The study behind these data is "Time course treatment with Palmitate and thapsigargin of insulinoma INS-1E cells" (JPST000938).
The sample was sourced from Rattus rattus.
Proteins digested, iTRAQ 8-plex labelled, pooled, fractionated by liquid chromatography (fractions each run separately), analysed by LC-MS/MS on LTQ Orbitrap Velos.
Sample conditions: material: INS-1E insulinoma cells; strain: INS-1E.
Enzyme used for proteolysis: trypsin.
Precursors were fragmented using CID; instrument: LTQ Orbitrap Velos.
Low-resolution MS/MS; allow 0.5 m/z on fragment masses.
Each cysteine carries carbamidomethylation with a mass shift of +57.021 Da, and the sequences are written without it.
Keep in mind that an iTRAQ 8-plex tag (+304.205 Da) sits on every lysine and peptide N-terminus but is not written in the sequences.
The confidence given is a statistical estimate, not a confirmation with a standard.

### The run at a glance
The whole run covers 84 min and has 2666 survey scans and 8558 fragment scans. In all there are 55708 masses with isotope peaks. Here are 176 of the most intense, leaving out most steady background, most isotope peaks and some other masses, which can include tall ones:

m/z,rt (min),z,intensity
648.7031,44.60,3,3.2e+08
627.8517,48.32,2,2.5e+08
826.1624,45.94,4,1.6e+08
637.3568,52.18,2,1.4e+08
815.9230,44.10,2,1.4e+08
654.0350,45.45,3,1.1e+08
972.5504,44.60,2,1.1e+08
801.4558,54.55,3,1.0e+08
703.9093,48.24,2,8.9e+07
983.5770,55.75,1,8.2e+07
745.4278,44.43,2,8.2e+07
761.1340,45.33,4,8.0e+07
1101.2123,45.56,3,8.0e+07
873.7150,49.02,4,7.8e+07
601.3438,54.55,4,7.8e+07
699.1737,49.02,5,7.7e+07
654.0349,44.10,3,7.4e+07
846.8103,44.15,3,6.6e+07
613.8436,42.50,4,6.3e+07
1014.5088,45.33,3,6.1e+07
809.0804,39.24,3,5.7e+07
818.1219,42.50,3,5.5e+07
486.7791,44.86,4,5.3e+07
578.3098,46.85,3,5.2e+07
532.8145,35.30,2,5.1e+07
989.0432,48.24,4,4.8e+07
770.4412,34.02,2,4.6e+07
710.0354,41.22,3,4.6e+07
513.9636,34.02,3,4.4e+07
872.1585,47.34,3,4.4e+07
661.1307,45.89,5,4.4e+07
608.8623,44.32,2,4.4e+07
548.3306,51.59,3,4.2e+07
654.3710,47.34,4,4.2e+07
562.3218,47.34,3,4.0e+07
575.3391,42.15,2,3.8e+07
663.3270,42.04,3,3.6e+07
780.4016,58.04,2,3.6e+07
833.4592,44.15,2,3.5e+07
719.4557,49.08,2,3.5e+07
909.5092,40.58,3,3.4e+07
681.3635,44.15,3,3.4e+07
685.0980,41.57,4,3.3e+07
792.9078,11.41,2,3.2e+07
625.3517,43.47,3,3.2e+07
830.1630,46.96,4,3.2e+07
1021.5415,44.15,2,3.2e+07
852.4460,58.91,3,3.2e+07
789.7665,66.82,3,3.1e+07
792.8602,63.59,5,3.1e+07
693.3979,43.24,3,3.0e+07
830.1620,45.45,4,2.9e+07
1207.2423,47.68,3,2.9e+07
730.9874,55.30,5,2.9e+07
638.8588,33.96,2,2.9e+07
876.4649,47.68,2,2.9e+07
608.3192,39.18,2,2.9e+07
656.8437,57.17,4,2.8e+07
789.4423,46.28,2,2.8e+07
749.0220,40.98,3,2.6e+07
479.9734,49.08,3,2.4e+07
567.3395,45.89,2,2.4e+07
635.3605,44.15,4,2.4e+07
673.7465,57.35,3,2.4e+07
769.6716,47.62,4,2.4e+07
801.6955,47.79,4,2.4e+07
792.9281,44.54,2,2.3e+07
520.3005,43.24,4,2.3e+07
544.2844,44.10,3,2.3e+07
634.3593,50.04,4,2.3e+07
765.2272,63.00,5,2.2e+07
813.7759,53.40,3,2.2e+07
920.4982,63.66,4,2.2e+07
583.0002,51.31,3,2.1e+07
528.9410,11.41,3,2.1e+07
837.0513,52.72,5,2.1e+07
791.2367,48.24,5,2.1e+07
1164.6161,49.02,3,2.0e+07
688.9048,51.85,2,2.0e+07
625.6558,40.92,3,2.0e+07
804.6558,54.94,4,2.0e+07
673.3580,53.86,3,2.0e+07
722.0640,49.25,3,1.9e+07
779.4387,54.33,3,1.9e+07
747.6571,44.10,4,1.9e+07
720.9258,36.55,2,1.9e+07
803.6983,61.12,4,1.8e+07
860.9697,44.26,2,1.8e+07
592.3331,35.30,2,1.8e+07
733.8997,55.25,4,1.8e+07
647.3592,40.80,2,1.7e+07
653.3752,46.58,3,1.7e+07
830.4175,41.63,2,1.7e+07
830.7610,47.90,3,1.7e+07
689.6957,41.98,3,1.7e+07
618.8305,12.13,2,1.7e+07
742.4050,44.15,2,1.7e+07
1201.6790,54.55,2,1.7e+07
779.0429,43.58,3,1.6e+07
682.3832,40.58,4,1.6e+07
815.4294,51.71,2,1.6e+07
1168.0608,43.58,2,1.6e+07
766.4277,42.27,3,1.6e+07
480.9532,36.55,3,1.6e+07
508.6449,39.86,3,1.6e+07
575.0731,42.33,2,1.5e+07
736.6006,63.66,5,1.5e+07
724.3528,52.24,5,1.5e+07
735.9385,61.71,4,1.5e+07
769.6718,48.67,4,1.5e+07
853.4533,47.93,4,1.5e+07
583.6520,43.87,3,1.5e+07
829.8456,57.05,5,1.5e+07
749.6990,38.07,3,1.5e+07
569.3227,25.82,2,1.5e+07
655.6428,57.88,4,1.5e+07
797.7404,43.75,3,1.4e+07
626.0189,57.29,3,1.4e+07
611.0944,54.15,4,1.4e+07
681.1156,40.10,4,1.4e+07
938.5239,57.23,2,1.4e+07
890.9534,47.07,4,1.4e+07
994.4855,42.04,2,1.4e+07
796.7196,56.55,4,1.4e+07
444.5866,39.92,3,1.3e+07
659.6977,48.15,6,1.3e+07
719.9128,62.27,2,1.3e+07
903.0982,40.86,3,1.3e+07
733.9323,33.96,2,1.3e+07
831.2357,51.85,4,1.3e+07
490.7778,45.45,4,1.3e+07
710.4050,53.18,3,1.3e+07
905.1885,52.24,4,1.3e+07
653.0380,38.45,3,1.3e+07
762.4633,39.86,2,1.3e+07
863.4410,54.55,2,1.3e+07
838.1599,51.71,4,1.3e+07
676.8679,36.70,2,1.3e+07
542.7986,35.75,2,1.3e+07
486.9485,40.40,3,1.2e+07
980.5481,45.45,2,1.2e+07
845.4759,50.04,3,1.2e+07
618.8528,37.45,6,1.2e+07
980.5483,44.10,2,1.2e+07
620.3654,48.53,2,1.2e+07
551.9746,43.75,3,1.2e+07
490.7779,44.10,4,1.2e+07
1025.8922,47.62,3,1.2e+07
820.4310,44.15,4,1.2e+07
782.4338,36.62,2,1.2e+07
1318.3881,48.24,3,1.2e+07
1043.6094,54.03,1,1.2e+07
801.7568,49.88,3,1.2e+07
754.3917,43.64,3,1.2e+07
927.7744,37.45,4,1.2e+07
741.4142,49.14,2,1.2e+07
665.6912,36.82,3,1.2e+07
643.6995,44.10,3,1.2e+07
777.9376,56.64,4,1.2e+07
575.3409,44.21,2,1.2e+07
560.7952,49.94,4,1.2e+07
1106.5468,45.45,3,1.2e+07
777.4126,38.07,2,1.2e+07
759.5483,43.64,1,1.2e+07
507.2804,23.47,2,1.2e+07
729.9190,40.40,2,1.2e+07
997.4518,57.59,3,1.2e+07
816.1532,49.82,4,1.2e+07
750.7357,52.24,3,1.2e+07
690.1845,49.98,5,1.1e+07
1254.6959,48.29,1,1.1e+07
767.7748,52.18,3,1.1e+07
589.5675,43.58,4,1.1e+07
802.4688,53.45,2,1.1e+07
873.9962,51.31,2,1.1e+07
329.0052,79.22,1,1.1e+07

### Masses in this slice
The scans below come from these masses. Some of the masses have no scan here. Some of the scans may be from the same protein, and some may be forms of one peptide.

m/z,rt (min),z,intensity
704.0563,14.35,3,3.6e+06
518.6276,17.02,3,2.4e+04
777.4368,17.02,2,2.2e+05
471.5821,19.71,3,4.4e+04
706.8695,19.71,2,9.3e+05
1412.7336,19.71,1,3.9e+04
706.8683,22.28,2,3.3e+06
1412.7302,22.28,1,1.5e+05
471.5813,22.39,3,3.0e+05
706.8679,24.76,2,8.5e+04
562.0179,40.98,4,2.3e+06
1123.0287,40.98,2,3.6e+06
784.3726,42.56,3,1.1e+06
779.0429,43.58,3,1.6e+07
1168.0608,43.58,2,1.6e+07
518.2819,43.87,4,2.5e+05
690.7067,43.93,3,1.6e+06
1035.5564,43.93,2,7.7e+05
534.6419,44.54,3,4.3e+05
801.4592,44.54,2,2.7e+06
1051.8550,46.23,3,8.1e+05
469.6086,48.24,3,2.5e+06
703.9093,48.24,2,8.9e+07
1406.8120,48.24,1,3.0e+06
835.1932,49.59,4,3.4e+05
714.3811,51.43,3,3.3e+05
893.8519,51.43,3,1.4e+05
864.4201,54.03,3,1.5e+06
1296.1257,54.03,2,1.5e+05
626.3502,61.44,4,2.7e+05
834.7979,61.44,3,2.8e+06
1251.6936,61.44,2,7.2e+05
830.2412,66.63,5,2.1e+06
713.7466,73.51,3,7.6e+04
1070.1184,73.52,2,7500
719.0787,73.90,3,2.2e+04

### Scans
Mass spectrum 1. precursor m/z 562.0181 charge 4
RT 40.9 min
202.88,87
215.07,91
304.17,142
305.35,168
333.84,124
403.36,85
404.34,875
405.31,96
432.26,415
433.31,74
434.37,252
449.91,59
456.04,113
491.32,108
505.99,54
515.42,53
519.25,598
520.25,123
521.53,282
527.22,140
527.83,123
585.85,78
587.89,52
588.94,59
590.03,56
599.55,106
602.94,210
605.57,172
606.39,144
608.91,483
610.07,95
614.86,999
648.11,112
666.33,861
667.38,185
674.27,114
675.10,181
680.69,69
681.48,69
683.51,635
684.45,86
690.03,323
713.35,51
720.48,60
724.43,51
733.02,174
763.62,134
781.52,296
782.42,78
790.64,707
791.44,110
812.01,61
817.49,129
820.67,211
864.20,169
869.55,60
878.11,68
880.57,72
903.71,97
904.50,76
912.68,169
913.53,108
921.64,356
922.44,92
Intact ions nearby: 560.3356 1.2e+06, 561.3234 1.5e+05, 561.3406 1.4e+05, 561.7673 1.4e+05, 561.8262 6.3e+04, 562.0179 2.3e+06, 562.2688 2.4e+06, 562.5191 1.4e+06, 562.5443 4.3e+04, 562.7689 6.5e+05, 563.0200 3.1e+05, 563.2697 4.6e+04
Peak annotations: 304.17 (y(2)); 432.26 (y(3)); 519.25 (y(4)); 666.33 (y(5)); 333.84 (y(5)²⁺); 880.57 (y(7)); 690.03 (y(11)²⁺); 763.62 (y(12)²⁺); 820.67 (y(13)²⁺); 878.11 (y(14)²⁺); 921.64 (y(15)²⁺); 614.86 (y(15)³⁺); 404.34 (b(1)); 491.32 (b(2)); 720.48 (b(4)); 683.51 (b(9)²⁺); 733.02 (b(10)²⁺); 790.64 (b(11)²⁺); 864.20 (b(12)²⁺); 781.52 (y(6) or b(11)-H2O²⁺); 405.31 (b(1) M+1); 433.31 (y(3) M+1); 520.25 (y(4) M+1); 667.38 (y(5) M+1)
Best match: VSDNM(ox)THLM(ox)VDFSQER
P(correct): 0.99

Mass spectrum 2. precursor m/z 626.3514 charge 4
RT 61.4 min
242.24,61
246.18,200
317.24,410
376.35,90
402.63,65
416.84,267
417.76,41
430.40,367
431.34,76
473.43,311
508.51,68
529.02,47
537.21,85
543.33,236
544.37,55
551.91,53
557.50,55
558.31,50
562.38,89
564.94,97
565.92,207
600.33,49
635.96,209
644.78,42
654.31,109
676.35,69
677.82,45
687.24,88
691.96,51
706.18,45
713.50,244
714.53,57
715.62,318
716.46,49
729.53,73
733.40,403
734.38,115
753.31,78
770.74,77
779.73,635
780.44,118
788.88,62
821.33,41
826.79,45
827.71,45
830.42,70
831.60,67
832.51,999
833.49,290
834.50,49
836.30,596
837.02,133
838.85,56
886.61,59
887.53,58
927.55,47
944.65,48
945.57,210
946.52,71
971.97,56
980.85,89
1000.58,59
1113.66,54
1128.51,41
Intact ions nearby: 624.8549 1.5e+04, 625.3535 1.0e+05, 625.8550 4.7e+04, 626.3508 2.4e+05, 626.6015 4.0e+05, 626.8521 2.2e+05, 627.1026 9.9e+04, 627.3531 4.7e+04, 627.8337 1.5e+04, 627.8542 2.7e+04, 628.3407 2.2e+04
Peak annotations: 246.18 (y(2)); 317.24 (y(3)); 430.40 (y(4)); 543.33 (y(5)); 713.50 (y(7)); 687.24 (y(14)²⁺); 715.62 (y(15)²⁺); 779.73 (y(16)²⁺); 836.30 (y(17)²⁺); 376.35 (b(1)); 562.38 (b(3)); 676.35 (b(5)); 733.40 (b(6)); 832.51 (b(7)); 416.84 (b(7)²⁺); 945.57 (b(8)); 473.43 (b(8)²⁺); 565.92 (b(10)²⁺); 980.85 (b(19)²⁺); 1113.66 (b(10)-NH3); 635.96 (b(12)-H2O²⁺); 431.34 (y(4) M+1); 714.53 (y(7) M+1); 734.38 (b(6) M+1); 833.49 (b(7) M+1); 946.52 (b(8) M+1)
Best match: AGEGGGVIQGSASEATLVALLAAR
P(correct): 0.99

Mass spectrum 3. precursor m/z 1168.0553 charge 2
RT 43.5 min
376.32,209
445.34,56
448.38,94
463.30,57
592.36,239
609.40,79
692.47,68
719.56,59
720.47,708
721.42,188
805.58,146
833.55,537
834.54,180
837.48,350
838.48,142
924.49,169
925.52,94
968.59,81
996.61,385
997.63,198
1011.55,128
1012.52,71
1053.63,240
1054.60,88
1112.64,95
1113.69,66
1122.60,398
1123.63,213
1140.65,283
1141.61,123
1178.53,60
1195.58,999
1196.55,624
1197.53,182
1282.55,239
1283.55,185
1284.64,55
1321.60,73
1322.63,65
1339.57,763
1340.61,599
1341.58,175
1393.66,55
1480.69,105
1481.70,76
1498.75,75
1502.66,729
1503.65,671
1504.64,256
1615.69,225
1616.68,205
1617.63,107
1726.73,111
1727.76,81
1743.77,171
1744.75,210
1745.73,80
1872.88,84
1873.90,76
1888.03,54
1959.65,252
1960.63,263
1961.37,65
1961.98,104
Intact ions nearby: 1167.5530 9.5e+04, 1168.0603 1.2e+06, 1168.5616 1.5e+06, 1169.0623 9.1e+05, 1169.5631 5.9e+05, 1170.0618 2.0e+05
Peak annotations: 448.38 (y(3)); 837.48 (y(6)); 924.49 (y(7)); 1011.55 (y(8)); 1195.58 (y(10)); 1282.55 (y(11)); 1339.57 (y(12)); 1502.66 (y(13)); 1615.69 (y(14)); 1743.77 (y(15)); 1872.88 (y(16)); 376.32 (b(1)); 463.30 (b(2)); 592.36 (b(3)); 720.47 (b(4)); 833.55 (b(5)); 996.61 (b(6)); 1053.63 (b(7)); 1140.65 (b(8)); 1498.75 (b(12)); 1888.03 (b(15)); 1178.53 (y(10)-NH3); 1321.60 (y(12)-H2O); 1726.73 (y(15)-NH3); 445.34 (b(2)-H2O); 1122.60 (b(8)-H2O); 1393.66 (b(11)-H2O); 1480.69 (b(12)-H2O); 692.47 (a(4)); 805.58 (a(5)); 968.59 (a(6)); 1112.64 (a(8)); 721.42 (b(4) M+1); 834.54 (b(5) M+1); 838.48 (y(6) M+1); 925.52 (y(7) M+1); 997.63 (b(6) M+1); 1012.52 (y(8) M+1); 1054.60 (b(7) M+1); 1141.61 (b(8) M+1); 1196.55 (y(10) M+1); 1283.55 (y(11) M+1); 1340.61 (y(12) M+1); 1503.65 (y(13) M+1); 1616.68 (y(14) M+1); 1727.76 (y(15)-NH3 M+1); 1744.75 (y(15) M+1); 1873.90 (y(16) M+1)
Best match: ASEQIYGSPSSSPYECLR
P(correct): 0.99

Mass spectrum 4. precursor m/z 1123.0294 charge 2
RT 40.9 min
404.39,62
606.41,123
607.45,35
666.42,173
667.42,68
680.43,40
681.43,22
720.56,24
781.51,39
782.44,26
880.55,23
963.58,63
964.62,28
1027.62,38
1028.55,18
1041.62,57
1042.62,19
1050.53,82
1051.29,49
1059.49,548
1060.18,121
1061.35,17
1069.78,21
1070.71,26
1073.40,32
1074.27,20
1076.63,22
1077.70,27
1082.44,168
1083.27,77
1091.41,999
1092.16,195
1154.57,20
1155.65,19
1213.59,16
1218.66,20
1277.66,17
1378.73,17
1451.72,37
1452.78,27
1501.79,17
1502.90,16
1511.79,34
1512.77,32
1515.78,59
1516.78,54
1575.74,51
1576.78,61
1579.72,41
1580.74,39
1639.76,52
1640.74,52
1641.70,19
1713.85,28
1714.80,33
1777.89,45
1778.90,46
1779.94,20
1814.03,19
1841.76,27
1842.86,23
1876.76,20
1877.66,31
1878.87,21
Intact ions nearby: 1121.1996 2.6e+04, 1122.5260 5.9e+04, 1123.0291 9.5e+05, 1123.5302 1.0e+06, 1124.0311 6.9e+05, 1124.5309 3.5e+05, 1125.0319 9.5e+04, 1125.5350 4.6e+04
The same neutral mass as scan 1, at another charge and at about the same time. Shared peaks include that scan's b(1), b(4), y(5) and y(7).
Peak annotations: 666.42 (y(5)); 781.51 (y(6)); 880.55 (y(7)); 1027.62 (y(8)); 1378.73 (y(11)); 1639.76 (y(13)); 1841.76 (y(15)); 404.39 (b(1)); 606.41 (b(3)); 720.56 (b(4)); 1218.66 (b(8)); 1579.72 (b(11)); 1077.70 (a(7)); 607.45 (b(3) M+1); 667.42 (y(5) M+1); 782.44 (y(6) M+1); 1028.55 (y(8) M+1); 1580.74 (b(11) M+1); 1640.74 (y(13) M+1); 1842.86 (y(15) M+1)
Best match: VSDNM(ox)THLM(ox)VDFSQER
P(correct): 0.90

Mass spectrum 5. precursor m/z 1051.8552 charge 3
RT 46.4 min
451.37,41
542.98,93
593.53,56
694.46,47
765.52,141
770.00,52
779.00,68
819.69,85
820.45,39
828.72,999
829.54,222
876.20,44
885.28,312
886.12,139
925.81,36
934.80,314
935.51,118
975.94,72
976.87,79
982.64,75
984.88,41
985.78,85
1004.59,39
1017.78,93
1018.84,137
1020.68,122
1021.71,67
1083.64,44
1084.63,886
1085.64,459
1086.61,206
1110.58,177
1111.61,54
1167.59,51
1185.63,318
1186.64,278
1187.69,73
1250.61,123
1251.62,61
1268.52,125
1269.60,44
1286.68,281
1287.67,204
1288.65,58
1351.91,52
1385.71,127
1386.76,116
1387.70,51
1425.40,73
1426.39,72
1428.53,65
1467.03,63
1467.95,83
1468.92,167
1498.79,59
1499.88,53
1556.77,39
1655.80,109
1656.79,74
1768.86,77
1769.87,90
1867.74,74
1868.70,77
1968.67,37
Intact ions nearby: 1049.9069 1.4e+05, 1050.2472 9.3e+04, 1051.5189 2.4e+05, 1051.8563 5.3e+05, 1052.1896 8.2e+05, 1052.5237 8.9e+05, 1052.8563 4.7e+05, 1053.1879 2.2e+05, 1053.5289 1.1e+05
Peak annotations: 451.37 (y(1)); 1084.63 (y(6)); 542.98 (y(6)²⁺); 1185.63 (y(7)); 593.53 (y(7)²⁺); 1286.68 (y(8)); 1385.71 (y(9)); 1498.79 (y(10)); 694.46 (b(3)); 765.52 (b(4)); 982.64 (b(6)); 1110.58 (b(8)); 1268.52 (b(10)); 1428.53 (b(11)); 1556.77 (b(12)); 779.00 (b(12)²⁺); 1655.80 (b(13)); 828.72 (b(13)²⁺); 1768.86 (b(14)); 885.28 (b(14)²⁺); 934.80 (b(15)²⁺); 1250.61 (b(10)-H2O); 770.00 (b(12)-H2O²⁺); 819.69 (b(13)-H2O²⁺); 975.94 (b(16)-H2O²⁺); 1085.64 (y(6) M+1); 1111.61 (b(8) M+1); 1186.64 (y(7) M+1); 1251.62 (b(10)-H2O M+1); 1269.60 (b(10) M+1); 1287.67 (y(8) M+1); 1386.76 (y(9) M+1); 1499.88 (y(10) M+1); 1656.79 (b(13) M+1); 1769.87 (b(14) M+1)
Best match: EM(ox)LAGCGAGTCQVIVTTPMEM(diox)LK
P(correct): 0.45
Could also be: EM(ox)LAGCGAGTCQVIVTTPM(diox)EMLK (prob. 0.40)

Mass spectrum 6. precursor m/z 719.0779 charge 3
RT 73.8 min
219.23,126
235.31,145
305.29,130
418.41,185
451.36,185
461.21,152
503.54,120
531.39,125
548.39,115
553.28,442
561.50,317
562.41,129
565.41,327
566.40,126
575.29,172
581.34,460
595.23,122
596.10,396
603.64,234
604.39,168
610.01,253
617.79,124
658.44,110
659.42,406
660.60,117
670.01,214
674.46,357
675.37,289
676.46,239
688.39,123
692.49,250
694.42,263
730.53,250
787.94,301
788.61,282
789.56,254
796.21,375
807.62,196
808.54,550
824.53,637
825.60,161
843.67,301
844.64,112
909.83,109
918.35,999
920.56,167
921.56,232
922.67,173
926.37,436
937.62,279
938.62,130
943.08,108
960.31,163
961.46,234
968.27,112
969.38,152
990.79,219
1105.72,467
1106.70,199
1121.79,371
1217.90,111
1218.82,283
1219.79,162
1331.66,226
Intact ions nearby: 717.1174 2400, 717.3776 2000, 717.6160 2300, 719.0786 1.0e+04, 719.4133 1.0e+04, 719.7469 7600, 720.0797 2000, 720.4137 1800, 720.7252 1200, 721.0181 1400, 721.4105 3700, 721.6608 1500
Peak annotations: 565.41 (y(2)); 694.42 (y(3)); 808.54 (y(4)); 921.56 (y(5)); 575.29 (y(7)²⁺); 418.41 (b(1)); 531.39 (b(2)); 659.42 (b(3)); 730.53 (b(4)); 843.67 (b(5)); 1121.79 (b(7)); 561.50 (b(7)²⁺); 617.79 (b(8)²⁺); 674.46 (b(9)²⁺); 796.21 (b(11)²⁺); 548.39 (y(2)-NH3); 566.40 (y(2) M+1); 660.60 (b(3) M+1); 844.64 (b(5) M+1); 922.67 (y(5) M+1)
Best match: LLQALM(diox)DILNEKN
P(correct): 0.90

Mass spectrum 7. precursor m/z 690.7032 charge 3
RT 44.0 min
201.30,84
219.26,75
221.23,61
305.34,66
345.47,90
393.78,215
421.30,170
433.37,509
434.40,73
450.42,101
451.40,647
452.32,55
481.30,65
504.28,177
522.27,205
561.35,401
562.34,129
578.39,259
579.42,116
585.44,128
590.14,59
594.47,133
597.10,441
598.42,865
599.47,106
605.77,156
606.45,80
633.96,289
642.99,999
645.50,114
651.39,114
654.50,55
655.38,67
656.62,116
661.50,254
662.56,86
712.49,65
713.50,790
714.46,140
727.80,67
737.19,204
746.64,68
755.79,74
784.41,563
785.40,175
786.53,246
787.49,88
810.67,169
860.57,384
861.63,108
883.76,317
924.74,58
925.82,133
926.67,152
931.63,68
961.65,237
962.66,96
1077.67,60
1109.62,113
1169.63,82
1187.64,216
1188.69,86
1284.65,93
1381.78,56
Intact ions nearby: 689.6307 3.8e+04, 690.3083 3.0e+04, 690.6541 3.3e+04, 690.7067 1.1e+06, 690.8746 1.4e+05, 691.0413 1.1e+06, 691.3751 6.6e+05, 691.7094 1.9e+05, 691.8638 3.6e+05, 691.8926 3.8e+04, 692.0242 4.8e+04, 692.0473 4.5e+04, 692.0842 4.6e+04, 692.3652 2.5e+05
Peak annotations: 451.40 (y(1)); 598.42 (y(2)); 713.50 (y(3)); 860.57 (y(4)); 961.65 (y(5)); 481.30 (y(5)²⁺); 1187.64 (y(7)); 594.47 (y(7)²⁺); 1284.65 (y(8)); 642.99 (y(8)²⁺); 1381.78 (y(9)); 755.79 (y(10)²⁺); 433.37 (b(1)); 561.35 (b(2)); 345.47 (b(3)²⁺); 786.53 (b(4)); 393.78 (b(4)²⁺); 883.76 (b(5)); 1109.62 (b(7)); 605.77 (b(8)²⁺); 737.19 (b(10)²⁺); 585.44 (y(7)-H2O²⁺); 633.96 (y(8)-H2O²⁺); 746.64 (y(10)-H2O²⁺); 597.10 (b(8)-H2O²⁺); 727.80 (b(10)-H2O²⁺); 661.50 (a(3)); 810.67 (b(11)²⁺ or y(11)-H2O²⁺); 452.32 (y(1) M+1); 562.34 (b(2) M+1); 599.47 (y(2) M+1); 714.46 (y(3) M+1); 787.49 (b(4) M+1); 861.63 (y(4) M+1); 1188.69 (y(7) M+1)
Best match: QQQPPPETFDFK
P(correct): 0.90

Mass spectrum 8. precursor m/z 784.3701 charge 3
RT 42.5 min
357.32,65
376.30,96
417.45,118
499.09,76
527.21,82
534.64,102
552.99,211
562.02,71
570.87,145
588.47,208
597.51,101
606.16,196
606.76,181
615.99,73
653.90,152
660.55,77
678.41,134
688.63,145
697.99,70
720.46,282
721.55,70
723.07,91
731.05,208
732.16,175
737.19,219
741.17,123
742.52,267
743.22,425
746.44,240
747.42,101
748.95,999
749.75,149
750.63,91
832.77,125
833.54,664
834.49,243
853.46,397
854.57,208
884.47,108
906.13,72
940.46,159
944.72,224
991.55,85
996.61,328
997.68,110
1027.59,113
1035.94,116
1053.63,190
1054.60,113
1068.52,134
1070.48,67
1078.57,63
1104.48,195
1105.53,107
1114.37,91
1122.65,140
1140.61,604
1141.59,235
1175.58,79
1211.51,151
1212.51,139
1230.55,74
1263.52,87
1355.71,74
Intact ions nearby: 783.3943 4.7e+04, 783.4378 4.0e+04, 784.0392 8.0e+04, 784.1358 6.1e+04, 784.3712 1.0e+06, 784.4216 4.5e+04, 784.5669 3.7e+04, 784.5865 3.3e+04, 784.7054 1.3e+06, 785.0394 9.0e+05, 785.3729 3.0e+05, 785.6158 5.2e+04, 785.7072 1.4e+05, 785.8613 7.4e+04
Peak annotations: 853.46 (y(6)); 940.46 (y(7)); 1027.59 (y(8)); 1211.51 (y(10)); 1355.71 (y(12)); 678.41 (y(12)²⁺); 376.30 (b(1)); 720.46 (b(4)); 833.54 (b(5)); 996.61 (b(6)); 1053.63 (b(7)); 1140.61 (b(8)); 597.51 (y(10)-H2O²⁺); 1122.65 (b(8)-H2O); 653.90 (b(10)-H2O²⁺); 741.17 (b(12)-H2O²⁺); 721.55 (b(4) M+1); 834.49 (b(5) M+1); 854.57 (y(6) M+1); 997.68 (b(6) M+1); 1054.60 (b(7) M+1); 1141.59 (b(8) M+1); 1212.51 (y(10) M+1)
Best match: ASEQIYGSPSSSP(ox)YECLR
P(correct): 0.40
Could also be: other (prob. 0.60)

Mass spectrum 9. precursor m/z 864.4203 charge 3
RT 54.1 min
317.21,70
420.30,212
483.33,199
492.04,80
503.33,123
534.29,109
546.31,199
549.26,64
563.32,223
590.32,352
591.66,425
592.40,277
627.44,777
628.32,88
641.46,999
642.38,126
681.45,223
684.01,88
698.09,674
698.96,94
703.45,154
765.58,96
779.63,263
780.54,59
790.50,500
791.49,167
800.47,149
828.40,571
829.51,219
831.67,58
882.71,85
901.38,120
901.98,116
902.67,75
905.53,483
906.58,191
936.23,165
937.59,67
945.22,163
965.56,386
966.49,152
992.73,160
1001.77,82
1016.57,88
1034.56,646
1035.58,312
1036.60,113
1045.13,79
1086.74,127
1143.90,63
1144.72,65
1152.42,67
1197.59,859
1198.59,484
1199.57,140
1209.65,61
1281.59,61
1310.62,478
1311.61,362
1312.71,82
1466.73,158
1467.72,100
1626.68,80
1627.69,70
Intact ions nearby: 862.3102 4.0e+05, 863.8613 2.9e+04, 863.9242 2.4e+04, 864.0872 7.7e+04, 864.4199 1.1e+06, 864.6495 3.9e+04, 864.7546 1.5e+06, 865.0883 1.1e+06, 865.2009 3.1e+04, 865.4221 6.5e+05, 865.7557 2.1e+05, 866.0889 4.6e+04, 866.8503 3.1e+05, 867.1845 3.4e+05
Peak annotations: 503.33 (y(4)); 590.32 (y(5)); 703.45 (y(6)); 790.50 (y(7)); 905.53 (y(8)); 1034.56 (y(9)); 1197.59 (y(10)); 1310.62 (y(11)); 1466.73 (y(13)); 1626.68 (y(14)); 882.71 (y(15)²⁺); 1086.74 (y(18)²⁺); 420.30 (b(1)); 534.29 (b(2)); 681.45 (b(3)); 828.40 (b(4)); 965.56 (b(5)); 483.33 (b(5)²⁺); 563.32 (b(6)²⁺); 591.66 (b(7)²⁺); 1281.59 (b(8)); 641.46 (b(8)²⁺); 698.09 (b(9)²⁺); 779.63 (b(10)²⁺); 901.38 (b(12)²⁺); 945.22 (b(13)²⁺); 1001.77 (b(14)²⁺); 1045.13 (b(15)²⁺); 1152.42 (b(17)²⁺); 1016.57 (y(9)-H2O); 992.73 (b(14)-H2O²⁺); 800.47 (a(4)); 937.59 (a(5)); 791.49 (y(7) M+1); 829.51 (b(4) M+1); 906.58 (y(8) M+1); 966.49 (b(5) M+1); 1035.58 (y(9) M+1); 1198.59 (y(10) M+1); 1311.61 (y(11) M+1); 1467.72 (y(13) M+1); 1627.69 (y(14) M+1)
Best match: DNFFHCGVLYEDSLSSQIR
P(correct): 0.99

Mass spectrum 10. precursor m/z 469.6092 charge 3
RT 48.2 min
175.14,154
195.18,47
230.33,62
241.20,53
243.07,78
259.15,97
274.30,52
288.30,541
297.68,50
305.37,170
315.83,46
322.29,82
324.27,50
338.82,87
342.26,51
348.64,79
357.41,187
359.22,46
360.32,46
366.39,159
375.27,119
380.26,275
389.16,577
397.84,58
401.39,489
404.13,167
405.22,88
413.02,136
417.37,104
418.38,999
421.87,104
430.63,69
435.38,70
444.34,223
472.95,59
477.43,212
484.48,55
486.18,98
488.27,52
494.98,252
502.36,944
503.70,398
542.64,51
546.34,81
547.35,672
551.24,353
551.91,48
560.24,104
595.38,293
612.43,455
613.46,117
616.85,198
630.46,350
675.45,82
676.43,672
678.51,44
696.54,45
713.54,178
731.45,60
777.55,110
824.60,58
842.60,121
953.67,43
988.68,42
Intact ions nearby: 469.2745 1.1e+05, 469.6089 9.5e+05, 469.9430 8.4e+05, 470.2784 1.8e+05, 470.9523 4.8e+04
Peak annotations: 175.14 (y(1)); 288.30 (y(2)); 401.39 (y(3)); 502.36 (y(4)); 630.46 (y(5)); 315.83 (y(5)²⁺); 731.45 (y(6)); 366.39 (y(6)²⁺); 418.38 (b(1)); 547.35 (b(2)); 676.43 (b(3)); 338.82 (b(3)²⁺); 777.55 (b(4)); 389.16 (b(4)²⁺); 503.70 (b(6)²⁺); 560.24 (b(7)²⁺); 616.85 (b(8)²⁺); 357.41 (y(6)-H2O²⁺); 421.87 (y(7)-H2O²⁺); 380.26 (b(4)-H2O²⁺); 444.34 (b(5)-H2O²⁺); 494.98 (b(6)-H2O²⁺)
Best match: LEETQTLLR
P(correct): 0.99

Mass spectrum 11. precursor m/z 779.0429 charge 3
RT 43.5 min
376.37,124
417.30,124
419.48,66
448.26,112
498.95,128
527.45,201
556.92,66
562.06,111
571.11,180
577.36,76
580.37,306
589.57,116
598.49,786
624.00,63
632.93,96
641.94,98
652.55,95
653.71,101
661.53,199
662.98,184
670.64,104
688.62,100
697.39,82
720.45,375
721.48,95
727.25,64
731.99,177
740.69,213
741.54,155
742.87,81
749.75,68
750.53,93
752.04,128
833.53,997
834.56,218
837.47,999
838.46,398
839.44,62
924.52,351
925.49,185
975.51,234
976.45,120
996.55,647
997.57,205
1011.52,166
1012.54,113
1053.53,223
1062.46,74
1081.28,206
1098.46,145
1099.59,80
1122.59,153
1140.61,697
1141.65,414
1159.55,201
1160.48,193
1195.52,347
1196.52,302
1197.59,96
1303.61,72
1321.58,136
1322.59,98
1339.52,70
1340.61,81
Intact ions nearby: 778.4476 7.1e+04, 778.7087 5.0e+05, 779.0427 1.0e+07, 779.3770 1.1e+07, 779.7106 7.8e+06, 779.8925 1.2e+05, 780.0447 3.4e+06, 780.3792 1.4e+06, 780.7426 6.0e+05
Same neutral mass as scan 3, in a different charge state and at about the same time. Shared peaks include scan 3's b(7), b(8), y(3), y(6), y(7), y(8), y(10) and y(12).
Peak annotations: 448.26 (y(3)); 577.36 (y(4)); 837.47 (y(6)); 419.48 (y(6)²⁺); 924.52 (y(7)); 1011.52 (y(8)); 1098.46 (y(9)); 1195.52 (y(10)); 598.49 (y(10)²⁺); 641.94 (y(11)²⁺); 1339.52 (y(12)); 670.64 (y(12)²⁺); 752.04 (y(13)²⁺); 376.37 (b(1)); 720.45 (b(4)); 833.53 (b(5)); 996.55 (b(6)); 1053.53 (b(7)); 1140.61 (b(8)); 662.98 (b(10)²⁺); 749.75 (b(12)²⁺); 1081.28 (b(17)²⁺); 632.93 (y(11)-H2O²⁺); 661.53 (y(12)-H2O²⁺); 742.87 (y(13)-H2O²⁺); 1122.59 (b(8)-H2O); 697.39 (b(11)-H2O²⁺); 721.48 (b(4) M+1); 834.56 (b(5) M+1); 838.46 (y(6) M+1); 925.49 (y(7) M+1); 997.57 (b(6) M+1); 1012.54 (y(8) M+1); 1099.59 (y(9) M+1); 1141.65 (b(8) M+1); 1196.52 (y(10) M+1)
Best match: ASEQIYGSPSSSPYECLR
P(correct): 0.99

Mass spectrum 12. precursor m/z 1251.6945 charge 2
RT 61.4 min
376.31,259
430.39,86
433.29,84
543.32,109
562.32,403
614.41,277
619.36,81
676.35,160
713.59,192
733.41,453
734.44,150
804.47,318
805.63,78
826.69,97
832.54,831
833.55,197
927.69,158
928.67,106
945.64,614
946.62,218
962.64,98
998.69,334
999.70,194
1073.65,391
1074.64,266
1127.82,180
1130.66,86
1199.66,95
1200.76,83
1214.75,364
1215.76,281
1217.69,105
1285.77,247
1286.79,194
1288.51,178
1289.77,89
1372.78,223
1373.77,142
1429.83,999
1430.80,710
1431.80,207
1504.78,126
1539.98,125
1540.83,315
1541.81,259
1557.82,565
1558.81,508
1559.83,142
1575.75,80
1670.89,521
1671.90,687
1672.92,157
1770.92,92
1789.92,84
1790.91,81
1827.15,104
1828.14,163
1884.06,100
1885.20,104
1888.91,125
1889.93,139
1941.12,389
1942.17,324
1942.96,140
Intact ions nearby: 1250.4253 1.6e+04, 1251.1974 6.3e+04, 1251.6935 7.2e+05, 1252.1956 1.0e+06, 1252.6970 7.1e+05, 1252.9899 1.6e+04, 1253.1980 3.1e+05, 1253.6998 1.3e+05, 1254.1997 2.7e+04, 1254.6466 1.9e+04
The same neutral mass as scan 2, in a different charge state and at about the same time. Recurring here: that scan's b(3), b(5), b(6), b(7), b(8), y(4), y(5) and y(7).
Peak annotations: 430.39 (y(4)); 543.32 (y(5)); 614.41 (y(6)); 713.59 (y(7)); 826.69 (y(8)); 927.69 (y(9)); 998.69 (y(10)); 1127.82 (y(11)); 1214.75 (y(12)); 1285.77 (y(13)); 1372.78 (y(14)); 1429.83 (y(15)); 1557.82 (y(16)); 1670.89 (y(17)); 1827.15 (y(19)); 1884.06 (y(20)); 1941.12 (y(21)); 376.31 (b(1)); 433.29 (b(2)); 562.32 (b(3)); 619.36 (b(4)); 676.35 (b(5)); 733.41 (b(6)); 832.54 (b(7)); 945.64 (b(8)); 1073.65 (b(9)); 1130.66 (b(10)); 1217.69 (b(11)); 1504.78 (b(14)); 1575.75 (b(15)); 1789.92 (b(17)); 1888.91 (b(18)); 1539.98 (y(16)-H2O); 1540.83 (y(16)-NH3); 1199.66 (b(11)-H2O); 804.47 (a(7)); 734.44 (b(6) M+1); 833.55 (b(7) M+1); 928.67 (y(9) M+1); 946.62 (b(8) M+1); 999.70 (y(10) M+1); 1074.64 (b(9) M+1); 1200.76 (b(11)-H2O M+1); 1215.76 (y(12) M+1); 1286.79 (y(13) M+1); 1373.77 (y(14) M+1); 1430.80 (y(15) M+1); 1541.81 (y(16)-NH3 M+1); 1558.81 (y(16) M+1); 1790.91 (b(17) M+1); 1885.20 (y(20) M+1); 1889.93 (b(18) M+1); 1942.17 (y(21) M+1)
Best match: AGEGGGVIQGSASEATLVALLAAR
P(correct): 0.99

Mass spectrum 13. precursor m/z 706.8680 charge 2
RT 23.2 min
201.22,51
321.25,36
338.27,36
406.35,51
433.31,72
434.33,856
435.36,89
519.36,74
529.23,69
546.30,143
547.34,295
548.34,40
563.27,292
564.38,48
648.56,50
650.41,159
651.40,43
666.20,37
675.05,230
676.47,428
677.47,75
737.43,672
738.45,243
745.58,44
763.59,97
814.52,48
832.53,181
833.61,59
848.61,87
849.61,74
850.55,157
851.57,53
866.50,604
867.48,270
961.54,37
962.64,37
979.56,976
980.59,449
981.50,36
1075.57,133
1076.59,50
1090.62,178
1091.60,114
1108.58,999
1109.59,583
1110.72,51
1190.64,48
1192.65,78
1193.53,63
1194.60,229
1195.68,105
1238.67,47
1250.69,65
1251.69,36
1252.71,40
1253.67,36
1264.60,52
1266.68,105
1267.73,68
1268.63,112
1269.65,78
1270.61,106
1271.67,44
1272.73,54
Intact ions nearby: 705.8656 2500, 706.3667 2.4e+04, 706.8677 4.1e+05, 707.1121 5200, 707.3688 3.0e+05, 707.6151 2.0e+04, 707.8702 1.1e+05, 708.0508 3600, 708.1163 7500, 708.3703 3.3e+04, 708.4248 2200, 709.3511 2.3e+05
Peak annotations: 338.27 (y(2)); 563.27 (y(4)); 650.41 (y(5)); 737.43 (y(6)); 866.50 (y(7)); 979.56 (y(8)); 434.33 (b(1)); 547.34 (b(2)); 676.47 (b(3)); 763.59 (b(4)); 850.55 (b(5)); 1075.57 (b(7)); 1238.67 (b(8)); 321.25 (y(2)-NH3); 546.30 (y(4)-NH3); 961.54 (y(8)-H2O); 745.58 (b(4)-H2O); 832.53 (b(5)-H2O); 406.35 (a(1)); 519.36 (a(2)); 648.56 (a(3)); 435.36 (b(1) M+1); 548.34 (b(2) M+1); 564.38 (y(4) M+1); 651.40 (y(5) M+1); 677.47 (b(3) M+1); 738.45 (y(6) M+1); 833.61 (b(5)-H2O M+1); 851.57 (b(5) M+1); 867.48 (y(7) M+1); 980.59 (y(8) M+1); 1076.59 (b(7) M+1)
Best match: EIESSPQYR
P(correct): 0.99

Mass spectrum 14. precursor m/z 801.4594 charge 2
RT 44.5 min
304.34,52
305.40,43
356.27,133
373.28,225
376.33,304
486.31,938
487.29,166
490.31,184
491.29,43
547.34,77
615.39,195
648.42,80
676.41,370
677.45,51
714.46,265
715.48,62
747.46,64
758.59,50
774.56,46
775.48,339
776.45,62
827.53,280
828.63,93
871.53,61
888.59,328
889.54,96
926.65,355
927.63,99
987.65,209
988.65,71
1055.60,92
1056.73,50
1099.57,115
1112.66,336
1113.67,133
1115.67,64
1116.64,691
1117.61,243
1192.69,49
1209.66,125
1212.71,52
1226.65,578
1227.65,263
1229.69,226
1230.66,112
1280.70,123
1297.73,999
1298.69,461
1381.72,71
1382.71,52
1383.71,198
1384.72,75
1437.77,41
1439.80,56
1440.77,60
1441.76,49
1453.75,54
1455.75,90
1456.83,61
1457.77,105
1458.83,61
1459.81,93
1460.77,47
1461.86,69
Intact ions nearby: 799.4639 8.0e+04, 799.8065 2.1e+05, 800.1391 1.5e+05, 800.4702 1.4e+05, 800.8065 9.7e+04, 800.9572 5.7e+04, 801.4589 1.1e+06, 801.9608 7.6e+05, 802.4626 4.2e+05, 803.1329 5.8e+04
Peak annotations: 373.28 (y(3)); 486.31 (y(4)); 615.39 (y(5)); 714.46 (y(6)); 827.53 (y(7)); 926.65 (y(8)); 1055.60 (y(9)); 1112.66 (y(10)); 1226.65 (y(11)); 376.33 (b(1)); 490.31 (b(2)); 547.34 (b(3)); 676.41 (b(4)); 775.48 (b(5)); 888.59 (b(6)); 987.65 (b(7)); 1116.64 (b(8)); 1229.69 (b(9)); 356.27 (y(3)-NH3); 1209.66 (y(11)-NH3); 758.59 (b(5)-NH3); 871.53 (b(6)-NH3); 1099.57 (b(8)-NH3); 1212.71 (b(9)-NH3); 648.42 (a(4)); 747.46 (a(5)); 487.29 (y(4) M+1); 491.29 (b(2) M+1); 677.45 (b(4) M+1); 715.48 (y(6) M+1); 776.45 (b(5) M+1); 828.63 (y(7) M+1); 889.54 (b(6) M+1); 927.63 (y(8) M+1); 988.65 (b(7) M+1); 1056.73 (y(9) M+1); 1113.67 (y(10) M+1); 1117.61 (b(8) M+1); 1227.65 (y(11) M+1); 1230.66 (b(9) M+1)
Best match: ANGEVIVEIPTR
P(correct): 0.99

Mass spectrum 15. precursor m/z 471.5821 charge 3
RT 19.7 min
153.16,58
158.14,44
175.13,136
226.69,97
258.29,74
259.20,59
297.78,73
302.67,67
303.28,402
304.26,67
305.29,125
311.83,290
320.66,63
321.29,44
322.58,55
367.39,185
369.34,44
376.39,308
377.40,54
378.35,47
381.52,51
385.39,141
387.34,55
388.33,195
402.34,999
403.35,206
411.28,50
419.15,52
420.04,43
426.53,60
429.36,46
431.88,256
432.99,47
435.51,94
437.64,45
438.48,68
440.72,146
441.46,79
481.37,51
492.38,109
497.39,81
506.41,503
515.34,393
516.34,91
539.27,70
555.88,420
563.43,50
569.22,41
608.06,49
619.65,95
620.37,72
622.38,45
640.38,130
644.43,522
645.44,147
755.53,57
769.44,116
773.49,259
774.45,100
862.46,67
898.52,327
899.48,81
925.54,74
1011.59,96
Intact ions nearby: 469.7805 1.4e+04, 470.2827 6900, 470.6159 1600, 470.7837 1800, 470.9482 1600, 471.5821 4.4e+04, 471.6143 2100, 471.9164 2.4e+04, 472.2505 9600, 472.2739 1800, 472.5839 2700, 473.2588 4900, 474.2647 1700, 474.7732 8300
Peak annotations: 175.13 (y(1)); 303.28 (y(2)); 402.34 (y(3)); 515.34 (y(4)); 258.29 (y(4)²⁺); 644.43 (y(5)); 773.49 (y(6)); 387.34 (y(6)²⁺); 481.37 (y(8)²⁺); 226.69 (b(1)²⁺); 539.27 (b(2)); 640.38 (b(3)); 769.44 (b(4)); 385.39 (b(4)²⁺); 898.52 (b(5)); 1011.59 (b(6)); 506.41 (b(6)²⁺); 555.88 (b(7)²⁺); 158.14 (y(1)-NH3); 622.38 (b(3)-H2O); 376.39 (b(4)-H2O²⁺); 440.72 (b(5)-H2O²⁺); 497.39 (b(6)-H2O²⁺); 403.35 (y(3) M+1); 516.34 (y(4) M+1); 645.44 (y(5) M+1); 774.45 (y(6) M+1); 899.48 (b(5) M+1)
Best match: M(ox)STEEIVQR
P(correct): 0.99

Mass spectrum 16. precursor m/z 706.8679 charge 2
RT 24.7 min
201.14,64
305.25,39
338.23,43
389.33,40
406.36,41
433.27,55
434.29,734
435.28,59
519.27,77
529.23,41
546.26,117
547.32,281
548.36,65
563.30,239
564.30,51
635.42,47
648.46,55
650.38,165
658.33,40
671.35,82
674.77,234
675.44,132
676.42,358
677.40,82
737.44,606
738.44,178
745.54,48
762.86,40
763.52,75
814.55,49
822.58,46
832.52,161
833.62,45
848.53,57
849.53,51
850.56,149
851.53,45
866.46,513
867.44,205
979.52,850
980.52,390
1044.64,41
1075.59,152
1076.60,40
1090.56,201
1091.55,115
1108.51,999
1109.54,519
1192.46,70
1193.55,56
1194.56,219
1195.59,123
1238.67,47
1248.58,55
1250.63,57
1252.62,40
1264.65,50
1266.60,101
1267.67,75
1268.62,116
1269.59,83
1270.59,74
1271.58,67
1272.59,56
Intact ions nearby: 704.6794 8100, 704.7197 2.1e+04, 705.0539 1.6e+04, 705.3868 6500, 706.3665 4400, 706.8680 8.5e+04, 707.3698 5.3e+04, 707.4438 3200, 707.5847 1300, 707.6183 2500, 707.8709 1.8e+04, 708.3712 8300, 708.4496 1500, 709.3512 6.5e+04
The same precursor as scan 13, but 2 min later. Shared peaks include scan 13's b(7), b(8), y(2), y(4), y(5), y(6), y(7) and y(8).
Peak annotations: 338.23 (y(2)); 563.30 (y(4)); 650.38 (y(5)); 737.44 (y(6)); 866.46 (y(7)); 979.52 (y(8)); 434.29 (b(1)); 547.32 (b(2)); 676.42 (b(3)); 763.52 (b(4)); 850.56 (b(5)); 1075.59 (b(7)); 1238.67 (b(8)); 546.26 (y(4)-NH3); 848.53 (y(7)-H2O); 658.33 (b(3)-H2O); 745.54 (b(4)-H2O); 832.52 (b(5)-H2O); 406.36 (a(1)); 648.46 (a(3)); 822.58 (a(5)); 435.28 (b(1) M+1); 548.36 (b(2) M+1); 564.30 (y(4) M+1); 677.40 (b(3) M+1); 738.44 (y(6) M+1); 833.62 (b(5)-H2O M+1); 851.53 (b(5) M+1); 867.44 (y(7) M+1); 980.52 (y(8) M+1); 1076.60 (b(7) M+1)
Best match: EIESSPQYR
P(correct): 0.99

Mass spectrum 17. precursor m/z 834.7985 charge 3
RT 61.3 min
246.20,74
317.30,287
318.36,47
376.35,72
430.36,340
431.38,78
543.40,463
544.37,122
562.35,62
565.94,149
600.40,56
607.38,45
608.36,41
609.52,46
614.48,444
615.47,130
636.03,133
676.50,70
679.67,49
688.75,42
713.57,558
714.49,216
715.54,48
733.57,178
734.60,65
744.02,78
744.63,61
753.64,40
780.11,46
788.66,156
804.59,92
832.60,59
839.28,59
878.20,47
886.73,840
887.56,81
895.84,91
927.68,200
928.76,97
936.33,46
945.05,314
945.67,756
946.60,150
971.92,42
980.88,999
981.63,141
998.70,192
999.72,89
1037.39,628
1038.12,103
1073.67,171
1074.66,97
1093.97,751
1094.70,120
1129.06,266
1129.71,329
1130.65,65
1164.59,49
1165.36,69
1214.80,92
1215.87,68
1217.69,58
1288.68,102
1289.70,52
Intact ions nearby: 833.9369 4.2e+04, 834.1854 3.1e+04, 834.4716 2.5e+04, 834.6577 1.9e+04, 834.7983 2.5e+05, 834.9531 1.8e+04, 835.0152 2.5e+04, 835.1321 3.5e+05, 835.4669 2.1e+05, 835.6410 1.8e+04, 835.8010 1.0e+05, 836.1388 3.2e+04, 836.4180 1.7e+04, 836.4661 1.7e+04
The same neutral mass as scan 12, at another charge and at about the same time. The peaks in common include scan 12's b(11), y(4), y(5), y(6), y(7), y(9), y(10) and y(12).
Peak annotations: 246.20 (y(2)); 317.30 (y(3)); 430.36 (y(4)); 543.40 (y(5)); 614.48 (y(6)); 713.57 (y(7)); 927.68 (y(9)); 998.70 (y(10)); 1214.80 (y(12)); 376.35 (b(1)); 562.35 (b(3)); 676.50 (b(5)); 733.57 (b(6)); 832.60 (b(7)); 1073.67 (b(9)); 565.94 (b(10)²⁺); 1217.69 (b(11)); 1288.68 (b(12)); 788.66 (b(15)²⁺); 895.84 (b(17)²⁺); 945.05 (b(18)²⁺); 980.88 (b(19)²⁺); 1037.39 (b(20)²⁺); 1093.97 (b(21)²⁺); 1129.06 (b(22)²⁺); 636.03 (b(12)-H2O²⁺); 744.02 (b(14)-H2O²⁺); 886.73 (b(17)-H2O²⁺); 804.59 (a(7)); 431.38 (y(4) M+1); 615.47 (y(6) M+1); 714.49 (y(7) M+1); 734.60 (b(6) M+1); 928.76 (y(9) M+1); 999.72 (y(10) M+1); 1074.66 (b(9) M+1); 1215.87 (y(12) M+1); 1289.70 (b(12) M+1)
Best match: AGEGGGVIQGSASEATLVALLAAR
P(correct): 0.99

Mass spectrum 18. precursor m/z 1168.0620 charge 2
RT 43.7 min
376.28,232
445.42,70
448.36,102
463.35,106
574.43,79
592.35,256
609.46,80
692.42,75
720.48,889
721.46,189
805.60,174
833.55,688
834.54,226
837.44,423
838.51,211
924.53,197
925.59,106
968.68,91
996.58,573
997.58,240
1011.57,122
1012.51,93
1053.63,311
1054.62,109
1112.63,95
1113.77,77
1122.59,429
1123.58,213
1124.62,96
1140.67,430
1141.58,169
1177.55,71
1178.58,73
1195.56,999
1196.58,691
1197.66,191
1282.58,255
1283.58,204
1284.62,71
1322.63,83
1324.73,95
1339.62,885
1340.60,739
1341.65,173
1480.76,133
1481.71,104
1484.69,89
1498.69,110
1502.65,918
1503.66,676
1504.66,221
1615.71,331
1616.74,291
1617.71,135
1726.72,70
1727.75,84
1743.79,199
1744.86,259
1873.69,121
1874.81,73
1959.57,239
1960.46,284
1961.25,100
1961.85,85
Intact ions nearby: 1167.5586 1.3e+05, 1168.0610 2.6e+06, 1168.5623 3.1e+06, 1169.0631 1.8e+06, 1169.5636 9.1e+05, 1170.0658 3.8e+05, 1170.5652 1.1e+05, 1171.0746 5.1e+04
Same neutral mass as scan 11, at another charge and at about the same time. Recurring here: scan 11's b(7), b(8), y(3), y(6), y(7), y(8), y(10) and y(12).
Peak annotations: 448.36 (y(3)); 837.44 (y(6)); 924.53 (y(7)); 1011.57 (y(8)); 1195.56 (y(10)); 1282.58 (y(11)); 1339.62 (y(12)); 1502.65 (y(13)); 1615.71 (y(14)); 1743.79 (y(15)); 376.28 (b(1)); 463.35 (b(2)); 592.35 (b(3)); 720.48 (b(4)); 833.55 (b(5)); 996.58 (b(6)); 1053.63 (b(7)); 1140.67 (b(8)); 1324.73 (b(10)); 1498.69 (b(12)); 1177.55 (y(10)-H2O); 1178.58 (y(10)-NH3); 1322.63 (y(12)-NH3); 1484.69 (y(13)-H2O); 1726.72 (y(15)-NH3); 445.42 (b(2)-H2O); 574.43 (b(3)-H2O); 1122.59 (b(8)-H2O); 1480.76 (b(12)-H2O); 692.42 (a(4)); 1112.63 (a(8)); 721.46 (b(4) M+1); 834.54 (b(5) M+1); 838.51 (y(6) M+1); 925.59 (y(7) M+1); 997.58 (b(6) M+1); 1012.51 (y(8) M+1); 1054.62 (b(7) M+1); 1141.58 (b(8) M+1); 1196.58 (y(10) M+1); 1283.58 (y(11) M+1); 1340.60 (y(12) M+1); 1503.66 (y(13) M+1); 1616.74 (y(14) M+1); 1727.75 (y(15)-NH3 M+1); 1744.86 (y(15) M+1)
Best match: ASEQIYGSPSSSPYECLR
P(correct): 0.99

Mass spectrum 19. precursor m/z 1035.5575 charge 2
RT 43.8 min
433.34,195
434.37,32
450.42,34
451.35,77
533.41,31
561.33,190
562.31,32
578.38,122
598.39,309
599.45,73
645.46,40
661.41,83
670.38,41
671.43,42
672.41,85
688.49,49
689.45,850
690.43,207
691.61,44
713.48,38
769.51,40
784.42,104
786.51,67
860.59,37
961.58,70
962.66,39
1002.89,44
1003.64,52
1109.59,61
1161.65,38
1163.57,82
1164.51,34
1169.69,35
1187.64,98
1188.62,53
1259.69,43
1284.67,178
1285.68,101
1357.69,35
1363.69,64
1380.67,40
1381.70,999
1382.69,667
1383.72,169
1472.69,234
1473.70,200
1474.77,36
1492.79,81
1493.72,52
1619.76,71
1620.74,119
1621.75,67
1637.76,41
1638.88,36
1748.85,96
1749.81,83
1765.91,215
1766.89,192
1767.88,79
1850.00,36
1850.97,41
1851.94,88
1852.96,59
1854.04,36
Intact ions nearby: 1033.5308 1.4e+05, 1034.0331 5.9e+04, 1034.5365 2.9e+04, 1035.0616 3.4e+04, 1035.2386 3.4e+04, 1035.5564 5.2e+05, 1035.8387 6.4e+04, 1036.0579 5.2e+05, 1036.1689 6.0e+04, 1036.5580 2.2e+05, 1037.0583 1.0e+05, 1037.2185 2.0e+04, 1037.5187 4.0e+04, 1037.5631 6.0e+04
Same neutral mass as scan 7, in a different charge state and at about the same time. Shared peaks include scan 7's y(1), y(2), y(3), y(4), y(5), y(7), y(8) and y(9).
Peak annotations: 451.35 (y(1)); 598.39 (y(2)); 713.48 (y(3)); 860.59 (y(4)); 961.58 (y(5)); 1187.64 (y(7)); 1284.67 (y(8)); 1381.70 (y(9)); 1637.76 (y(11)); 561.33 (b(2)); 689.45 (b(3)); 786.51 (b(4)); 1109.59 (b(7)); 1357.69 (b(9)); 1472.69 (b(10)); 1619.76 (b(11)); 1169.69 (y(7)-H2O); 1363.69 (y(9)-H2O); 1492.79 (y(10)-NH3); 1620.74 (y(11)-NH3); 671.43 (b(3)-H2O); 672.41 (b(3)-NH3); 769.51 (b(4)-NH3); 533.41 (a(2)); 661.41 (a(3)); 433.34 (b(1) or y(1)-H2O); 562.31 (b(2) M+1); 599.45 (y(2) M+1); 690.43 (b(3) M+1); 1188.62 (y(7) M+1); 1285.68 (y(8) M+1); 1382.69 (y(9) M+1); 1473.70 (b(10) M+1); 1493.72 (y(10)-NH3 M+1); 1621.75 (y(11)-NH3 M+1); 1638.88 (y(11) M+1)
Best match: QQQPPPETFDFK
P(correct): 0.99

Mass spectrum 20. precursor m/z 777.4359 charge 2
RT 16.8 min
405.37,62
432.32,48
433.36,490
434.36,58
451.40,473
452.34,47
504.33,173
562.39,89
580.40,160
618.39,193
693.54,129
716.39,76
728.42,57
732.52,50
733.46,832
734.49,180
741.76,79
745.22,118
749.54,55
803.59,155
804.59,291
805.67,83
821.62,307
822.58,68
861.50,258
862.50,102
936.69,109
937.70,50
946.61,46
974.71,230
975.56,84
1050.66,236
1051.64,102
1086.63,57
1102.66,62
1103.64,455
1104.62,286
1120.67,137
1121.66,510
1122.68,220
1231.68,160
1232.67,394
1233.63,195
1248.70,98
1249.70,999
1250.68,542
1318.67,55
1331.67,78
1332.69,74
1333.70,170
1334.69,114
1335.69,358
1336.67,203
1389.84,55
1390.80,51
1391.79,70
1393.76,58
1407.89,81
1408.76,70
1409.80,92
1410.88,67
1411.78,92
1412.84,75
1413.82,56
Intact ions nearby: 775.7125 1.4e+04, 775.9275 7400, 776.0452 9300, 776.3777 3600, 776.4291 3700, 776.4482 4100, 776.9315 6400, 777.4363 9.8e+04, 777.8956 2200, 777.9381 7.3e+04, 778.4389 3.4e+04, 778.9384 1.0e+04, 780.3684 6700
Peak annotations: 451.40 (y(1)); 580.40 (y(2)); 693.54 (y(3)); 821.62 (y(4)); 936.69 (y(5)); 1050.66 (y(6)); 1121.66 (y(7)); 433.36 (b(1)); 504.33 (b(2)); 618.39 (b(3)); 733.46 (b(4)); 861.50 (b(5)); 974.71 (b(6)); 1103.64 (b(7)); 562.39 (y(2)-H2O); 803.59 (y(4)-H2O); 804.59 (y(4)-NH3); 716.39 (b(4)-NH3); 1086.63 (b(7)-NH3); 405.37 (a(1)); 946.61 (a(6)); 452.34 (y(1) M+1); 734.49 (b(4) M+1); 805.67 (y(4)-NH3 M+1); 822.58 (y(4) M+1); 862.50 (b(5) M+1); 937.70 (y(5) M+1); 975.56 (b(6) M+1); 1051.64 (y(6) M+1); 1122.68 (y(7) M+1)
Best match: QANDQLEK
P(correct): 0.99

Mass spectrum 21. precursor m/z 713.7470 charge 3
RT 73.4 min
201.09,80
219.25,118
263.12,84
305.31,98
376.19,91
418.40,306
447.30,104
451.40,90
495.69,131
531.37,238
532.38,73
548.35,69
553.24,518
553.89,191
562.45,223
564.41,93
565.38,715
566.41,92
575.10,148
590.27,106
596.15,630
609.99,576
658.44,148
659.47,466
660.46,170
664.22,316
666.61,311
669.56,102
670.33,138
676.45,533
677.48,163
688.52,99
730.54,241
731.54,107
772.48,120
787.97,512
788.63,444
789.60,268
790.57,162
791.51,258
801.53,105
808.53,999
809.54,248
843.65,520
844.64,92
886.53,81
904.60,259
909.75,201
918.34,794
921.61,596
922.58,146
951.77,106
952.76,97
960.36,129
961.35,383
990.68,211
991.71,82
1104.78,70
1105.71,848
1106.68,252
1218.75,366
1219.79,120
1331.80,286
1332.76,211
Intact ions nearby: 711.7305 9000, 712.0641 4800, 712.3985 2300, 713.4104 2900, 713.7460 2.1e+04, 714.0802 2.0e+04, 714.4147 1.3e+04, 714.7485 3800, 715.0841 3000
Relative to scan 6, the neutral mass is about 15.99 Da lighter. Recurring here: scan 6's b(1), b(2), b(3), b(4), b(5), y(2), y(4) and y(5). Moved by the same mass, divided by the ion's charge: that scan's b(7) to 1105.71, b(7)²⁺ to 553.24, b(8)²⁺ to 609.99, b(9)²⁺ to 666.61, b(11)²⁺ to 787.97.
Peak annotations: 565.38 (y(2)); 808.53 (y(4)); 921.61 (y(5)); 418.40 (b(1)); 531.37 (b(2)); 659.47 (b(3)); 730.54 (b(4)); 843.65 (b(5)); 990.68 (b(6)); 1105.71 (b(7)); 553.24 (b(7)²⁺); 1218.75 (b(8)); 609.99 (b(8)²⁺); 1331.80 (b(9)); 666.61 (b(9)²⁺); 787.97 (b(11)²⁺); 548.35 (y(2)-NH3); 676.45 (y(3)-H2O); 791.51 (y(4)-NH3); 904.60 (y(5)-NH3); 532.38 (b(2) M+1); 566.41 (y(2) M+1); 660.46 (b(3) M+1); 731.54 (b(4) M+1); 809.54 (y(4) M+1); 844.64 (b(5) M+1); 922.58 (y(5) M+1); 991.71 (b(6) M+1); 1106.68 (b(7) M+1); 1219.79 (b(8) M+1); 1332.76 (b(9) M+1)
Best match: LLQALM(ox)DILNEKN
P(correct): 0.99

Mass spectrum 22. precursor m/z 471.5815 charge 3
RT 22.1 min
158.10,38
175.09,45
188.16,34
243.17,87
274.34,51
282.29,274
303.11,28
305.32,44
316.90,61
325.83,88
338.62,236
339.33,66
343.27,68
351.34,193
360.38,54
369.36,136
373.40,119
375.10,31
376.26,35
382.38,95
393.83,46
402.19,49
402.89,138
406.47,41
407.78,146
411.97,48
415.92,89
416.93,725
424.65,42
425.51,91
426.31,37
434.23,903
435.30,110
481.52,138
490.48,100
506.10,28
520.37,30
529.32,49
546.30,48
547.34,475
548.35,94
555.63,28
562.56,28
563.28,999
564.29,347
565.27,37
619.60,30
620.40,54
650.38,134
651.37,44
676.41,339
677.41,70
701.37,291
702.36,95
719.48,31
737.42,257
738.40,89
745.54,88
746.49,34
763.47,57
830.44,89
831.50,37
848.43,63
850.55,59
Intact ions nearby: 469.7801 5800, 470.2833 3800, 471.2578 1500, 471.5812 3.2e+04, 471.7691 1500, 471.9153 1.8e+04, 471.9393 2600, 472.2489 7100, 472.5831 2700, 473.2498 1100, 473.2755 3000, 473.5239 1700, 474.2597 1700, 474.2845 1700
Same neutral mass as scan 13, at another charge. Shared peaks include scan 13's b(2), b(3), b(4), b(5), y(4), y(5) and y(6).
Peak annotations: 175.09 (y(1)); 563.28 (y(4)); 282.29 (y(4)²⁺); 650.38 (y(5)); 325.83 (y(5)²⁺); 737.42 (y(6)); 369.36 (y(6)²⁺); 490.48 (y(8)²⁺); 547.34 (b(2)); 676.41 (b(3)); 763.47 (b(4)); 382.38 (b(4)²⁺); 850.55 (b(5)); 158.10 (y(1)-NH3); 546.30 (y(4)-NH3); 848.43 (y(7)-H2O); 373.40 (b(4)-H2O²⁺); 416.93 (b(5)-H2O²⁺); 548.35 (b(2) M+1); 564.29 (y(4) M+1); 651.37 (y(5) M+1); 677.41 (b(3) M+1); 738.40 (y(6) M+1)
Best match: EIESSPQYR
P(correct): 0.99

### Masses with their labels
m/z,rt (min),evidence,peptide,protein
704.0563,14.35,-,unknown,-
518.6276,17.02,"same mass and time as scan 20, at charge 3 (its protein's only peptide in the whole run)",QANDQLEK,Rabep1 (rests on one peptide)
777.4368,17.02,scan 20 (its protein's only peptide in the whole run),QANDQLEK,Rabep1 (rests on one peptide)
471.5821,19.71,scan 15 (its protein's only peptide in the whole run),M(ox)STEEIVQR,Psmc3 (rests on one peptide)
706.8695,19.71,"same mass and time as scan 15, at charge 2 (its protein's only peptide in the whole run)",M(ox)STEEIVQR,Psmc3 (rests on one peptide)
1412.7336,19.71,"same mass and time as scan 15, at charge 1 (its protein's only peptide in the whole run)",M(ox)STEEIVQR,Psmc3 (rests on one peptide)
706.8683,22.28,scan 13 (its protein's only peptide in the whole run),EIESSPQYR,Atxn2l (rests on one peptide)
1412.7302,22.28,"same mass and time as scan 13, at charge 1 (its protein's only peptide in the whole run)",EIESSPQYR,Atxn2l (rests on one peptide)
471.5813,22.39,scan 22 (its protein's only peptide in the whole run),EIESSPQYR,Atxn2l (rests on one peptide)
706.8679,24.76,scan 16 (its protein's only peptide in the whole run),EIESSPQYR,Atxn2l (rests on one peptide)
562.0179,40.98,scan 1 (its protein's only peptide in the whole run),VSDNM(ox)THLM(ox)VDFSQER,Fsd1l (rests on one peptide)
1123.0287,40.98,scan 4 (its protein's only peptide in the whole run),VSDNM(ox)THLM(ox)VDFSQER,Fsd1l (rests on one peptide)
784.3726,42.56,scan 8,ASEQIYGSPSSSP(ox)YECLR (only a guess),"Dctn1, if the peptide is right"
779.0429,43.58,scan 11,ASEQIYGSPSSSPYECLR,Dctn1
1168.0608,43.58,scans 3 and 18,ASEQIYGSPSSSPYECLR,Dctn1
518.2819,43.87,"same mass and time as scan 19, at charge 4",QQQPPPETFDFK,Dctn1
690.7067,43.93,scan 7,QQQPPPETFDFK,Dctn1
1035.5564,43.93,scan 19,QQQPPPETFDFK,Dctn1
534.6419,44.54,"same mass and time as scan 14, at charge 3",ANGEVIVEIPTR,Pcsk1
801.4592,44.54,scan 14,ANGEVIVEIPTR,Pcsk1
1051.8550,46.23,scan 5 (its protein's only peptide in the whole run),EM(ox)LAGCGAGTCQVIVTTPMEM(diox)LK (site uncertain),Slc25a22 (rests on one peptide)
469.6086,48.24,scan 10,LEETQTLLR,Dctn1
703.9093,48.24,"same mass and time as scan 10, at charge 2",LEETQTLLR,Dctn1
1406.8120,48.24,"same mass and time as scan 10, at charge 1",LEETQTLLR,Dctn1
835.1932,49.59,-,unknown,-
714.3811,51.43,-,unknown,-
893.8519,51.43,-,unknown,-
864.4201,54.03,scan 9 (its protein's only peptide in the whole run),DNFFHCGVLYEDSLSSQIR,Itm2c (rests on one peptide)
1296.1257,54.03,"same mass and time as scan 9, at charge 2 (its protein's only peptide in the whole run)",DNFFHCGVLYEDSLSSQIR,Itm2c (rests on one peptide)
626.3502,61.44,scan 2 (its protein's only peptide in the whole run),AGEGGGVIQGSASEATLVALLAAR,Ddc (rests on one peptide)
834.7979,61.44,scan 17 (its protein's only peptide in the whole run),AGEGGGVIQGSASEATLVALLAAR,Ddc (rests on one peptide)
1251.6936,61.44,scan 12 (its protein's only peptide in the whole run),AGEGGGVIQGSASEATLVALLAAR,Ddc (rests on one peptide)
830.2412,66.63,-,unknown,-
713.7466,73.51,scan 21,LLQALM(ox)DILNEKN,Pcsk1
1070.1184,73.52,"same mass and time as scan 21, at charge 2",LLQALM(ox)DILNEKN,Pcsk1
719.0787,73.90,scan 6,LLQALM(diox)DILNEKN,Pcsk1

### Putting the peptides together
- Scans 3, 7, 10, 11, 18 and 19: 3 peptides of Dynactin subunit 1 (Dctn1, P28023, Rattus norvegicus). These scans cover residues 544-555, 872-889 and 997-1005 of its 1280 residues. Scan 8 may belong here too.
- Scans 6, 14 and 21: 2 peptides of Neuroendocrine convertase 1 (Pcsk1, P28840, Rattus norvegicus). These scans cover residues 481-492 and 740-752 of its 752 residues.